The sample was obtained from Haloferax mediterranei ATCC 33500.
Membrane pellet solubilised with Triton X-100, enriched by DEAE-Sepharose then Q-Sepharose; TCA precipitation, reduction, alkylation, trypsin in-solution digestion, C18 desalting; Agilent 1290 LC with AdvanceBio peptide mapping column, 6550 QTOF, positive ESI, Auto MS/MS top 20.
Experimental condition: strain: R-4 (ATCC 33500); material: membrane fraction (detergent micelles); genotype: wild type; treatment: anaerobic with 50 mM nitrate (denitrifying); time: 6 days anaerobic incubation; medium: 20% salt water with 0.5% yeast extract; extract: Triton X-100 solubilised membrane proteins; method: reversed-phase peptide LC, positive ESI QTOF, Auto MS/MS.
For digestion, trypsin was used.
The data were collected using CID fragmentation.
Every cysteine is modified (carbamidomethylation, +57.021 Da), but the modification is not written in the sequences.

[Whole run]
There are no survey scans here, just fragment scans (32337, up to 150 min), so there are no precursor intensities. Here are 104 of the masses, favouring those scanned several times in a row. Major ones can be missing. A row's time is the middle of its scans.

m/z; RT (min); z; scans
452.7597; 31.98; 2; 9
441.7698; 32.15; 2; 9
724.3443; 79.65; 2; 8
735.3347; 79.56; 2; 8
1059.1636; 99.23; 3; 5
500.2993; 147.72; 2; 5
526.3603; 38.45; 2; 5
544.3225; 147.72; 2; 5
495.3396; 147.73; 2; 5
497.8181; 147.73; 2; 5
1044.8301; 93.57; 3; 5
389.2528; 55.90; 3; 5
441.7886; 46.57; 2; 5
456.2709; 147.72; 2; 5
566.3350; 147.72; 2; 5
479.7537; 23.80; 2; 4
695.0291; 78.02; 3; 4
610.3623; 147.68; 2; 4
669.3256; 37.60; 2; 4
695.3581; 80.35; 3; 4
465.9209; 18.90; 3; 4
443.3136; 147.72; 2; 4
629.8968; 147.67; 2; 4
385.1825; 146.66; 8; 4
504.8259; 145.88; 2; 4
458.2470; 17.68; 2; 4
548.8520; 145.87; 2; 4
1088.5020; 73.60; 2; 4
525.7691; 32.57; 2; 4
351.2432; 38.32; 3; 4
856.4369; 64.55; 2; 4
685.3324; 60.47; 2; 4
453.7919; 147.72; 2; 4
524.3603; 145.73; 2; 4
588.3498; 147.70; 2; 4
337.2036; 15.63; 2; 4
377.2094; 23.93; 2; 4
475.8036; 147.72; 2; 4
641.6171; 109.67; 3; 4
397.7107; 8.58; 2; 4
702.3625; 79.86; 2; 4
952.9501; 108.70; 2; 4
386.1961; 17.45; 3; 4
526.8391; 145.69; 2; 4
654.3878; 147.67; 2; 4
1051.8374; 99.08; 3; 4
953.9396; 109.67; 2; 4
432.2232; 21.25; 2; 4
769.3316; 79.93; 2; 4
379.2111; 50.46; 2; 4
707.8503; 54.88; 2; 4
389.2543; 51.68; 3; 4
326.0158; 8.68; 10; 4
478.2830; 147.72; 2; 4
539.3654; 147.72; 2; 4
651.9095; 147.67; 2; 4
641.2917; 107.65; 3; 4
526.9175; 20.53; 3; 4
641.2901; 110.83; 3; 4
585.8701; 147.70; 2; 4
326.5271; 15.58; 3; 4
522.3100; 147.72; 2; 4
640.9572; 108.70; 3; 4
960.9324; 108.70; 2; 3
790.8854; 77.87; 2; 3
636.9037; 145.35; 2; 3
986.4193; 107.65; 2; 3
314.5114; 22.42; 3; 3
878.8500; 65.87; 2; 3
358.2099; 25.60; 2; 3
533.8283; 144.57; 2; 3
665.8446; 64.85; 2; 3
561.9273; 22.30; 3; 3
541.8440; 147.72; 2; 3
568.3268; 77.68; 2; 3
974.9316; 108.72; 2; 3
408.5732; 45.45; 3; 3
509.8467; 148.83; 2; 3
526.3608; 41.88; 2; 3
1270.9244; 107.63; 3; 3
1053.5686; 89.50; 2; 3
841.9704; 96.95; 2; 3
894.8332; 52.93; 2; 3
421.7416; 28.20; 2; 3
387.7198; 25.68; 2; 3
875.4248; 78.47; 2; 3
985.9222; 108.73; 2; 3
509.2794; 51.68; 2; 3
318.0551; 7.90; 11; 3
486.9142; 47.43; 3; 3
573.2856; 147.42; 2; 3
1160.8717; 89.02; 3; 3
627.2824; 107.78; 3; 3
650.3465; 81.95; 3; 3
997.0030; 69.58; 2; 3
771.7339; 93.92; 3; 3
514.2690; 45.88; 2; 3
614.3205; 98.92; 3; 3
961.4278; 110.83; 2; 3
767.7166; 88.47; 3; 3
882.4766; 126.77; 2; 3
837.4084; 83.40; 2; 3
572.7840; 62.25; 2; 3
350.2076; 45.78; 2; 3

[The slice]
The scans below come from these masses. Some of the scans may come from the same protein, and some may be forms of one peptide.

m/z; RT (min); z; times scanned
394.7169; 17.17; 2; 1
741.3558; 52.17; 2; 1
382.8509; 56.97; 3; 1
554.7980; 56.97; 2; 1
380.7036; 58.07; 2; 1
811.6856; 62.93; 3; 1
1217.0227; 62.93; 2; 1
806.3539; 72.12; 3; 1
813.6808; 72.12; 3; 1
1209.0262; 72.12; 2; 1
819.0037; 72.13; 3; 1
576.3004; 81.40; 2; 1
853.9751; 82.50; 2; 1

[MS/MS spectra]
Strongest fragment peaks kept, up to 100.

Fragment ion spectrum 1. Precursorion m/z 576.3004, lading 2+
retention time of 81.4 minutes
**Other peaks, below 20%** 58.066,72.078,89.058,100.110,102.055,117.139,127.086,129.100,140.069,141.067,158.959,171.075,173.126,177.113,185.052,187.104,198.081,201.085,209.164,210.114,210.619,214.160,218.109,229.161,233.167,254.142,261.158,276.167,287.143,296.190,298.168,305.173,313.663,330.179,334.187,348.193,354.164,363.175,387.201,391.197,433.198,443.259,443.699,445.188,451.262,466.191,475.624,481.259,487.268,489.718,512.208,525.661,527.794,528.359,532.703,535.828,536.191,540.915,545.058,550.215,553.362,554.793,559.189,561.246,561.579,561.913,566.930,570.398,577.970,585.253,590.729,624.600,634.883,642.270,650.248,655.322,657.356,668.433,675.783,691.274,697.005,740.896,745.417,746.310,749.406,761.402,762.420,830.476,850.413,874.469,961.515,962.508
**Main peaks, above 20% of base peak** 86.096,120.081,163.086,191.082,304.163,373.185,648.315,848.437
Shortlist: unidentified

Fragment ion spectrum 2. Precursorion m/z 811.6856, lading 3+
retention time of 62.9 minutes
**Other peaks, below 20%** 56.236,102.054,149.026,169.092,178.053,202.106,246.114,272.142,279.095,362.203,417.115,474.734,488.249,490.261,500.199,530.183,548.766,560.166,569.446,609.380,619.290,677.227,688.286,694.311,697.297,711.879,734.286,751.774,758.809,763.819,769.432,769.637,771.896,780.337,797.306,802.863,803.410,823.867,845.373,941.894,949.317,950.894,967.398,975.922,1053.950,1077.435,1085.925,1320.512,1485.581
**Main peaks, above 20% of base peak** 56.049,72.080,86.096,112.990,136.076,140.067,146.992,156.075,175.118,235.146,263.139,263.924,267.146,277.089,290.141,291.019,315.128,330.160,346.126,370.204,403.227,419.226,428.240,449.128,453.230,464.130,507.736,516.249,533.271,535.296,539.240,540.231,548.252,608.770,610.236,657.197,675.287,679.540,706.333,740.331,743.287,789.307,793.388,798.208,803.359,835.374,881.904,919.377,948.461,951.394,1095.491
Shortlist:
1. VYVGNPYDEDGEM(+15.99)LEDTSLDR (very strong)
Source protein: Large ribosomal subunit protein uL13 (rpl13P, I3R8A4)
Fragment annotation: 72.080 = V immonium | 86.096 = L/I immonium | 102.054 = E immonium | 136.076 = Y immonium | 175.118 = y1 | 235.146 = a2 | 263.139 = b2 | 290.141 = y2 | 346.126 = internal EDT | 362.203 = b3 | 403.227 = y3 | 419.226 = b4 | 474.734 = y8^2 | 490.261 = y4 | 516.249 = b5-NH3 | 533.271 = b5 | 539.240 = y9-H2O^2 | 548.252 = y9^2 | 706.333 = y6 | 793.388 = b7 | 835.374 = y7 | 941.894 = y16-H2O^2 | 948.461 = y8 | 950.894 = y16^2 | 1077.435 = y19-NH3^2 | 1095.491 = y9 | 1485.581 = b13

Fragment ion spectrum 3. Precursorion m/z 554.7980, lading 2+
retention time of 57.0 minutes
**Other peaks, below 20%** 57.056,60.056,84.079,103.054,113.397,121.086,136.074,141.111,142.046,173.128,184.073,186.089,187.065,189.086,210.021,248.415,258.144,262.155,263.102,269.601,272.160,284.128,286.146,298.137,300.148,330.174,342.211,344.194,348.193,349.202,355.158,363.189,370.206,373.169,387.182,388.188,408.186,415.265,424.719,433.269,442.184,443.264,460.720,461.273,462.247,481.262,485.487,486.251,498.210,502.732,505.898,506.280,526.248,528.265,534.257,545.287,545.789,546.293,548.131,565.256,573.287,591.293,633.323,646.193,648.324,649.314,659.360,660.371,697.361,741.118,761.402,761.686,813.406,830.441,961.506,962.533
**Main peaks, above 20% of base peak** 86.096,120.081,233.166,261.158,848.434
Shortlist:
1. FISLGEVSEK (very strong)
Source protein: Large ribosomal subunit protein uL13 (rpl13P, I3R8A4)
Fragment annotation: 84.079 = K-NH3 immonium | 86.096 = L/I immonium | 120.081 = F immonium | 121.086 = F immonium M+1 | 233.166 = a2 | 258.144 = y2-H2O | 261.158 = b2 | 348.193 = b3 | 363.189 = y3 | 373.169 = internal GEVS | 387.182 = internal SLGE | 424.719 = y8^2 | 443.264 = b4-H2O | 461.273 = b4 | 462.247 = y4 | 481.262 = y9^2 | 545.789 = prec-H2O^2 | 546.293 = prec-NH3^2 | 573.287 = y5-H2O | 591.293 = y5 | 648.324 = y6 | 761.402 = y7 | 848.434 = y8 | 961.506 = y9

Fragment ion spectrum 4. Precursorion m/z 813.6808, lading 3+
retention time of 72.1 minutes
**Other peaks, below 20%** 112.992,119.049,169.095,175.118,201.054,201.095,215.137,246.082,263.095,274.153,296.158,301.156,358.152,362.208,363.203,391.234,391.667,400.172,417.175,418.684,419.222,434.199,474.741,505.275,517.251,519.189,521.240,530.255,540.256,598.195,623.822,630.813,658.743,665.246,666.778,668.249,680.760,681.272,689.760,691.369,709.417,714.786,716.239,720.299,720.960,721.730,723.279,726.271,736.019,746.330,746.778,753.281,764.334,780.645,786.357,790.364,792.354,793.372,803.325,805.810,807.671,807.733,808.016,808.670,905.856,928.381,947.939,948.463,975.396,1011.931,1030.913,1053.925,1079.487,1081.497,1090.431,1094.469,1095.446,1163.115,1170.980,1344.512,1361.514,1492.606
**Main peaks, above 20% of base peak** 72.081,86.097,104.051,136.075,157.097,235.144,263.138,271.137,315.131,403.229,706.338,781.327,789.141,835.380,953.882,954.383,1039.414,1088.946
Relative to scan 2, this peptide measures about 5.99 Da heavier. The peaks in common include that scan's b3, b4, y1, y3, y6, y7, y8 and y8^2. Shifted by that mass, divided by the ion's charge: that scan's y16^2 to 953.882.
Shortlist:
1. VYVGNPYDEDGEMLEDTSLDR with a sodium ion in place of a proton (+21.982 Da); the site is not settled (strong)
Source protein: Large ribosomal subunit protein uL13 (rpl13P, I3R8A4)
Fragment annotation: 72.081 = V immonium | 86.097 = L/I immonium | 104.051 = M immonium | 136.075 = Y immonium | 157.097 = internal VG | 175.118 = y1 | 235.144 = a2 | 263.138 = b2 | 271.137 = internal VGN | 296.158 = y5^2 | 362.208 = b3 | 391.234 = a4 | 403.229 = y3 | 419.222 = b4 | 474.741 = y8^2 | 540.256 = y9^2 | 706.338 = y6 | 746.330 = y13-H2O^2 | 807.671 = prec-H2O^3 | 808.016 = prec-NH3^3 | 835.380 = y7 | 948.463 = y8 | 953.882 = y16^2 | 954.383 = y16^2 M+1 | 1030.913 = y18-NH3^2 | 1039.414 = y18^2 | 1079.487 = y9 | 1088.946 = y19^2 | 1492.606 = y13-NH3

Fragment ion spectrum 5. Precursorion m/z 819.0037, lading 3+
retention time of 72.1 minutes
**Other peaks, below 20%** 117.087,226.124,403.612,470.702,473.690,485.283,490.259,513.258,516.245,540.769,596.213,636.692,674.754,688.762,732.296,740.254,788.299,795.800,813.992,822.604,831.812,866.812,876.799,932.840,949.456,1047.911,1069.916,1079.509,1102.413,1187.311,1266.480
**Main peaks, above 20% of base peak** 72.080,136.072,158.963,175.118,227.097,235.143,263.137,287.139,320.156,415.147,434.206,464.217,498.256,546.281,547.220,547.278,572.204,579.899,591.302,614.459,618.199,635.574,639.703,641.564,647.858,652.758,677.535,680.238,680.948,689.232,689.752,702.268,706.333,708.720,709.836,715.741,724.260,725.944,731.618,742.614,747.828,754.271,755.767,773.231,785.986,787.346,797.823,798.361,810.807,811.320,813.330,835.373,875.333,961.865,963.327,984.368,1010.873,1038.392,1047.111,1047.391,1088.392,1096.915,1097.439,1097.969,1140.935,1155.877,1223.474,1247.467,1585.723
Compared with scan 4, the neutral mass is about 15.97 Da heavier. Shared peaks include scan 4's b2, y1, y6, y7 and y9. Moved by the same mass, divided by the ion's charge: that scan's y16^2 to 961.865, y18^2 to 1047.391, y19^2 to 1096.915.
Shortlist:
1. VYVGNPYDEDGEMLEDTSLDR plus a calcium ion in place of two protons (+37.947 Da), site not determined (strong)
Source protein: Large ribosomal subunit protein uL13 (rpl13P, I3R8A4)
Fragment annotation: 72.080 = V immonium | 175.118 = y1 | 235.143 = a2 | 263.137 = b2 | 320.156 = internal YVG | 490.259 = y4 | 516.245 = b5-NH3 | 591.302 = y5 | 706.333 = y6 | 731.618 = y19^3 | 813.330 = prec-NH3^3 | 831.812 = y14^2 | 835.373 = y7 | 961.865 = y16^2 | 1038.392 = y18-H2O^2 | 1047.391 = y18^2 | 1079.509 = y9 | 1088.392 = y19-NH3^2 | 1096.915 = y19^2 | 1247.467 = b11

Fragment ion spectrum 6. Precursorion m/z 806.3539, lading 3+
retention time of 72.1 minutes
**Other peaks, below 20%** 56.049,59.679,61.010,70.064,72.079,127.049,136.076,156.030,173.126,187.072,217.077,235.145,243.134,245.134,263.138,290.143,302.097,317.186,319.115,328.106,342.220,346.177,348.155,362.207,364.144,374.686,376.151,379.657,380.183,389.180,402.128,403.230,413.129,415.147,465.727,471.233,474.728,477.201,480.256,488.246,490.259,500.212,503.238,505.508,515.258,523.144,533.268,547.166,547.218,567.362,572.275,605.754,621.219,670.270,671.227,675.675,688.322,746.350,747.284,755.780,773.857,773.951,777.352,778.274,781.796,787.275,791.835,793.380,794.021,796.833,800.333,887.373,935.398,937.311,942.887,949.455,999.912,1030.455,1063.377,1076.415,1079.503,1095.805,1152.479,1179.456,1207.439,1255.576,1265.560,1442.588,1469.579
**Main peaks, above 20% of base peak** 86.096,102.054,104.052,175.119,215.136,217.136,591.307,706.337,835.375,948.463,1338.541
Compared with scan 2, the neutral mass is about 16.00 Da lighter. The peaks in common include that scan's y1, y2, y3, y4, y6, y7, y8 and y8^2. Shifted by that mass, divided by the ion's charge: that scan's b13 to 1469.579, y9 to 1079.503, y16^2 to 942.887.
Shortlist:
1. VYVGNPYDEDGEMLEDTSLDR (very strong)
Source protein: Large ribosomal subunit protein uL13 (rpl13P, I3R8A4)
Fragment annotation: 70.064 = P immonium | 72.079 = V immonium | 86.096 = L/I immonium | 102.054 = E immonium | 104.052 = M immonium | 136.076 = Y immonium | 175.119 = y1 | 187.072 = internal GE | 215.136 = internal LE-CO | 235.145 = a2 | 243.134 = internal LE | 263.138 = b2 | 290.143 = y2 | 302.097 = internal EDG | 362.207 = b3 | 376.151 = internal PYD | 403.230 = y3 | 465.727 = y8-H2O^2 | 474.728 = y8^2 | 490.259 = y4 | 515.258 = b5-H2O | 533.268 = b5 | 591.307 = y5 | 688.322 = y6-H2O | 706.337 = y6 | 793.380 = b7 | 835.375 = y7 | 942.887 = y16^2 | 948.463 = y8 | 999.912 = y17^2 | 1079.503 = y9 | 1152.479 = b10 | 1265.560 = y11 | 1338.541 = b12 | 1469.579 = b13

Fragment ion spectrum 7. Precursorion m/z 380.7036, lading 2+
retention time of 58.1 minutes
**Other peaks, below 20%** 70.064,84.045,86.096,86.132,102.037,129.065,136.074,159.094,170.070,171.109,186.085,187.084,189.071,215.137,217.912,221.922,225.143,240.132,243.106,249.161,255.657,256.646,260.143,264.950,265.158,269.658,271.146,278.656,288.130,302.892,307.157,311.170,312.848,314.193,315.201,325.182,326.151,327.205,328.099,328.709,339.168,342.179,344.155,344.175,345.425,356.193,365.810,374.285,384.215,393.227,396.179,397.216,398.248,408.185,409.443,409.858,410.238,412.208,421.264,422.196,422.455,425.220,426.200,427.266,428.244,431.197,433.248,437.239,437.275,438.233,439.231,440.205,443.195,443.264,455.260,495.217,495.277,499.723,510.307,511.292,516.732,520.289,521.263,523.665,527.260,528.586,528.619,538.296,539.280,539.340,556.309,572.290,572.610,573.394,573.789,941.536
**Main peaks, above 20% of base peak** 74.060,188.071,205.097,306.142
Shortlist:
1. LGANVTW (strong)
Source protein: Large ribosomal subunit protein uL13 (rpl13P, I3R8A4)
Fragment annotation: 74.060 = T immonium | 86.096 = L/I immonium | 159.094 = W immonium | 171.109 = b2 | 205.097 = y1 | 288.130 = y2-H2O | 306.142 = y2 | 339.168 = b4-NH3 | 342.179 = internal GANV | 356.193 = b4 | 427.266 = a5 | 438.233 = b5-NH3 | 455.260 = b5 | 538.296 = b6-H2O | 539.280 = b6-NH3 | 556.309 = b6 | 572.290 = y5-H2O

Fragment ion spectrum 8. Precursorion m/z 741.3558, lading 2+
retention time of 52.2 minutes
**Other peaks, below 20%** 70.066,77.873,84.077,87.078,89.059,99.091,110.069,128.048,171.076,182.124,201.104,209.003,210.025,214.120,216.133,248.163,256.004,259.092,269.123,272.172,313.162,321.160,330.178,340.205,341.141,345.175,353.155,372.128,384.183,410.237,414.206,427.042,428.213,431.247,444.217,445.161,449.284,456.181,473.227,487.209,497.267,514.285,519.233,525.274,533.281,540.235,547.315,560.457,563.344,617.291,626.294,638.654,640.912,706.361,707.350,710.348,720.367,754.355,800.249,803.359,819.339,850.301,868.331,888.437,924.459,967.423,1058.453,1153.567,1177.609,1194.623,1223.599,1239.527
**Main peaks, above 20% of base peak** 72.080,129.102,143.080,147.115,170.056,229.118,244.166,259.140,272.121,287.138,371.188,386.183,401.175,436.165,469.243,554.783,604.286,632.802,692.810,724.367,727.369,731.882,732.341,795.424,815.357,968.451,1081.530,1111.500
Shortlist:
1. (+43.01)-VEVGSDQGPYYPK (strong)
Source protein: Large ribosomal subunit protein uL13 (rpl13P, I3R8A4)
Fragment annotation: 70.066 = P immonium | 72.080 = V immonium | 129.102 = y1-H2O | 143.080 = b1 | 147.115 = y1 | 244.166 = y2 | 272.121 = b2 | 371.188 = b3 | 428.213 = b4 | 519.233 = y9-NH3^2 | 707.350 = y6-NH3 | 724.367 = y6 | 732.341 = prec-H2O^2 | 815.357 = b8 | 1058.453 = b10-NH3 | 1111.500 = y10

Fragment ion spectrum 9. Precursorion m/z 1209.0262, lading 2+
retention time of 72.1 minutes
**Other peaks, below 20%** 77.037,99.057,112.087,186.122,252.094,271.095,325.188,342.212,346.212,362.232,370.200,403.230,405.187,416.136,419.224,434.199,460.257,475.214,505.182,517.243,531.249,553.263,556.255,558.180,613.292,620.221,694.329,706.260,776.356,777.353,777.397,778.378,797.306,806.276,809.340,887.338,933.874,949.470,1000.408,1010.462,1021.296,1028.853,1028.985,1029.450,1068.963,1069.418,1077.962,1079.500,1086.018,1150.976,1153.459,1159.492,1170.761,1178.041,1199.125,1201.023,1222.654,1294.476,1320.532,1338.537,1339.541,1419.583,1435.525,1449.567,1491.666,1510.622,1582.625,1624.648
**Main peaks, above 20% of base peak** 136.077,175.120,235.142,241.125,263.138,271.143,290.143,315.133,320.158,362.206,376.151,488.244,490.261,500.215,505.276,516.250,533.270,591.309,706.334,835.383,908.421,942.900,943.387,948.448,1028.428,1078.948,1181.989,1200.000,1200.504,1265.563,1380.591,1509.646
The same neutral mass as scan 6, at another charge and at about the same time. Recurring here: scan 6's y4, y5, y6, y7, y8, y9, y11 and y16^2.
Shortlist:
1. VYVGNPYDEDGEMLEDTSLDR (very strong)
Source protein: Large ribosomal subunit protein uL13 (rpl13P, I3R8A4)
Fragment annotation: 112.087 = R-NH3 immonium | 136.077 = Y immonium | 175.120 = y1 | 235.142 = a2 | 263.138 = b2 | 290.143 = y2 | 320.158 = internal YVG | 362.206 = b3 | 376.151 = internal PYD | 403.230 = y3 | 419.224 = b4 | 434.199 = internal YVGN | 490.261 = y4 | 505.276 = a5 | 516.250 = b5-NH3 | 533.270 = b5 | 591.309 = y5 | 613.292 = b6-NH3 | 620.221 = internal PYDED | 706.334 = y6 | 776.356 = b7-NH3 | 835.383 = y7 | 908.421 = b8 | 933.874 = y16-H2O^2 | 942.900 = y16^2 | 948.448 = y8 | 1028.428 = y18^2 | 1068.963 = y19-H2O^2 | 1077.962 = y19^2 | 1079.500 = y9 | 1150.976 = y20-NH3^2 | 1159.492 = y20^2 | 1200.000 = prec-H2O^2 | 1200.504 = prec-NH3^2 | 1265.563 = y11 | 1320.532 = b12-H2O | 1338.537 = b12 | 1339.541 = b12 M+1 | 1380.591 = y12 | 1509.646 = y13 | 1624.648 = y14

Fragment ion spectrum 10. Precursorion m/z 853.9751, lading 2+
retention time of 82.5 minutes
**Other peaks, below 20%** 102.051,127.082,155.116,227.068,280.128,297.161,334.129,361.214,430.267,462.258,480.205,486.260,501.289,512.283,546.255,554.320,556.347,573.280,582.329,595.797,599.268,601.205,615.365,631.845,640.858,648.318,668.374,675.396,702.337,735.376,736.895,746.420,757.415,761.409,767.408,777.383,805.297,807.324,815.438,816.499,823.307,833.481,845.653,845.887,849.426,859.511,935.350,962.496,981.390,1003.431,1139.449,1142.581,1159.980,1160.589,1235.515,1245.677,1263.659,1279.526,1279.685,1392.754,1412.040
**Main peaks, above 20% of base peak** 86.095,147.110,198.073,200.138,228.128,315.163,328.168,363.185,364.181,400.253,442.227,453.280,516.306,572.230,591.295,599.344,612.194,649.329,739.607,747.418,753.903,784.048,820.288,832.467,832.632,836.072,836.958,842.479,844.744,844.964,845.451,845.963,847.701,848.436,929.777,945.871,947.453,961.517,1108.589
Against scan 3, the neutral mass is about 598.35 Da heavier. Shared peaks include scan 3's y3, y4, y5, y6, y7, y8 and y9. Shifted by that mass: scan 3's b2 to 859.511 (b7 here).
Shortlist:
1. LSNIK(+43.01)FISLGEVSEK (strong)
Source protein: Large ribosomal subunit protein uL13 (rpl13P, I3R8A4)
Fragment annotation: 86.095 = L/I immonium | 147.110 = y1 | 297.161 = b3-H2O | 315.163 = b3 | 363.185 = y3 | 462.258 = y4 | 573.280 = y5-H2O | 582.329 = b5-NH3 | 591.295 = y5 | 599.344 = b5 | 631.845 = y11-NH3^2 | 648.318 = y6 | 746.420 = b6 | 753.903 = y13^2 | 761.409 = y7 | 842.479 = b7-NH3 | 844.964 = prec-H2O^2 | 845.451 = prec-NH3^2 | 848.436 = y8 | 859.511 = b7 | 961.517 = y9 | 1108.589 = y10 | 1245.677 = b11 | 1279.685 = y11 | 1392.754 = y12

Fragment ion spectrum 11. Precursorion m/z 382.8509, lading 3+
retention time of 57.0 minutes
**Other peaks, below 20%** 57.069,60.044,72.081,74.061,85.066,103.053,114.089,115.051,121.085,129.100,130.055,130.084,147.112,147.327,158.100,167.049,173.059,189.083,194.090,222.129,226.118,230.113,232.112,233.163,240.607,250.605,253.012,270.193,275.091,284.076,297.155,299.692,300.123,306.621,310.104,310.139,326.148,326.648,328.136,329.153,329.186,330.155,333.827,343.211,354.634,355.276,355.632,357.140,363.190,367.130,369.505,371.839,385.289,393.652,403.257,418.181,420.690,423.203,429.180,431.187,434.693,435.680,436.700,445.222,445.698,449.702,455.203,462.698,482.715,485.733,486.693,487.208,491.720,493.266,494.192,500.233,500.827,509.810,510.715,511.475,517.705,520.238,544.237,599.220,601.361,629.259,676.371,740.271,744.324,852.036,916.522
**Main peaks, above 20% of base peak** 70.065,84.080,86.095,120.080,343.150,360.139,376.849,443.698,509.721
Shortlist: none found

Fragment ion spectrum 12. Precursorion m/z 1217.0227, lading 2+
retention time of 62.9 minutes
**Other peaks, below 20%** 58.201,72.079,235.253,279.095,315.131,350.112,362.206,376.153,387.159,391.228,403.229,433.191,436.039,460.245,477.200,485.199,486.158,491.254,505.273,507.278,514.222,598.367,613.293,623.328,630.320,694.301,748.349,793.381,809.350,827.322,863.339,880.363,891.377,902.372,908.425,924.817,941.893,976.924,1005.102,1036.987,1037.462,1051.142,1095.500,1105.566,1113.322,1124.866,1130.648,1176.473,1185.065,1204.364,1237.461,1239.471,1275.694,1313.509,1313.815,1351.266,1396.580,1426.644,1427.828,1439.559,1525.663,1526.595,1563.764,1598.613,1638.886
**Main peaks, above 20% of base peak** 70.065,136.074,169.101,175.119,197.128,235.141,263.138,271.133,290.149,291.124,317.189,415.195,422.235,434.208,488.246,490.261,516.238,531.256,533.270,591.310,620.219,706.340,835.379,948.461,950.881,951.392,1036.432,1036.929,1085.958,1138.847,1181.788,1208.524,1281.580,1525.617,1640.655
Same neutral mass as scan 2, at another charge and at about the same time. Shared peaks include scan 2's y2, y3, y4, y6, y7, y8, y9 and y16^2.
Shortlist:
1. VYVGNPYDEDGEM(+15.99)LEDTSLDR (very strong)
Source protein: Large ribosomal subunit protein uL13 (rpl13P, I3R8A4)
Fragment annotation: 70.065 = P immonium | 72.079 = V immonium | 136.074 = Y immonium | 175.119 = y1 | 235.141 = a2 | 263.138 = b2 | 279.095 = internal YD | 290.149 = y2 | 362.206 = b3 | 403.229 = y3 | 490.261 = y4 | 505.273 = a5 | 516.238 = b5-NH3 | 533.270 = b5 | 591.310 = y5 | 613.293 = b6-NH3 | 620.219 = internal PYDED | 630.320 = b6 | 706.340 = y6 | 793.381 = b7 | 835.379 = y7 | 891.377 = b8-NH3 | 902.372 = y15^2 | 908.425 = b8 | 941.893 = y16-H2O^2 | 948.461 = y8 | 950.881 = y16^2 | 1036.432 = y18^2 | 1037.462 = b9 | 1085.958 = y19^2 | 1095.500 = y9 | 1208.524 = prec-NH3^2 | 1281.580 = y11 | 1396.580 = y12 | 1525.617 = y13 | 1640.655 = y14

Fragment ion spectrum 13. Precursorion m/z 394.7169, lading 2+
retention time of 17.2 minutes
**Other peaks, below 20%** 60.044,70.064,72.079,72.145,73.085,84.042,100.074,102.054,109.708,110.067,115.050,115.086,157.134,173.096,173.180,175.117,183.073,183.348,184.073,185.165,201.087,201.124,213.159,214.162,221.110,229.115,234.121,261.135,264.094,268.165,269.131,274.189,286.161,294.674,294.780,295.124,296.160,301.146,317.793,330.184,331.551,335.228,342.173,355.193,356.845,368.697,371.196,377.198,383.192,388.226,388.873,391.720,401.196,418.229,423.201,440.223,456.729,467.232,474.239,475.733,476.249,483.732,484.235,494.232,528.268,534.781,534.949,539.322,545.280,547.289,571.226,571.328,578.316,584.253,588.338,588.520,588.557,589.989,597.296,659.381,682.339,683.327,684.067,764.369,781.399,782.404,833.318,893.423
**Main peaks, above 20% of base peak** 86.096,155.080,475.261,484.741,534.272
Shortlist:
1. EALSNVR (very strong)
Source protein: Large ribosomal subunit protein uL13 (rpl13P, I3R8A4)
Fragment annotation: 60.044 = S immonium | 72.079 = V immonium | 86.096 = L/I immonium | 102.054 = a1 | 175.117 = y1 | 183.073 = b2-H2O | 201.087 = b2 | 274.189 = y2 | 286.161 = y5-NH3^2 | 294.674 = y5^2 | 296.160 = b3-H2O | 301.146 = internal SNV | 371.196 = y3-NH3 | 383.192 = b4-H2O | 388.226 = y3 | 401.196 = b4 | 475.261 = y4 | 571.328 = y5-NH3 | 588.338 = y5 | 597.296 = b6-NH3 | 659.381 = y6

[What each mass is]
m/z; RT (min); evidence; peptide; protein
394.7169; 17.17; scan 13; EALSNVR; rpl13P
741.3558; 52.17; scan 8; (+43.01)-VEVGSDQGPYYPK; rpl13P
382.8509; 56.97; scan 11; unassigned; -
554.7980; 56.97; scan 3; FISLGEVSEK; rpl13P
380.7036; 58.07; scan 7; LGANVTW; rpl13P
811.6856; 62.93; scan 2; VYVGNPYDEDGEM(+15.99)LEDTSLDR; rpl13P
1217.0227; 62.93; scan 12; VYVGNPYDEDGEM(+15.99)LEDTSLDR; rpl13P
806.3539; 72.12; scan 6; VYVGNPYDEDGEMLEDTSLDR; rpl13P
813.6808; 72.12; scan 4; VYVGNPYDEDGEMLEDTSLDR + a sodium ion in place of a proton (+21.982 Da) (site open); rpl13P
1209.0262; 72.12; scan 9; VYVGNPYDEDGEMLEDTSLDR; rpl13P
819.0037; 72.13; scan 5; VYVGNPYDEDGEMLEDTSLDR with a calcium ion in place of two protons (+37.947 Da); the site is not settled; rpl13P
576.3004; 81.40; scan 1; unassigned; -
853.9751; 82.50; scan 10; LSNIK(+43.01)FISLGEVSEK; rpl13P

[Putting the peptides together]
- Scans 2, 3, 4, 5, 6, 7, 8, 9, 10, 12 and 13: 6 peptides of Large ribosomal subunit protein uL13 (rpl13P, I3R8A4). These scans cover residues 61-73 and 96-145 of its 145 residues.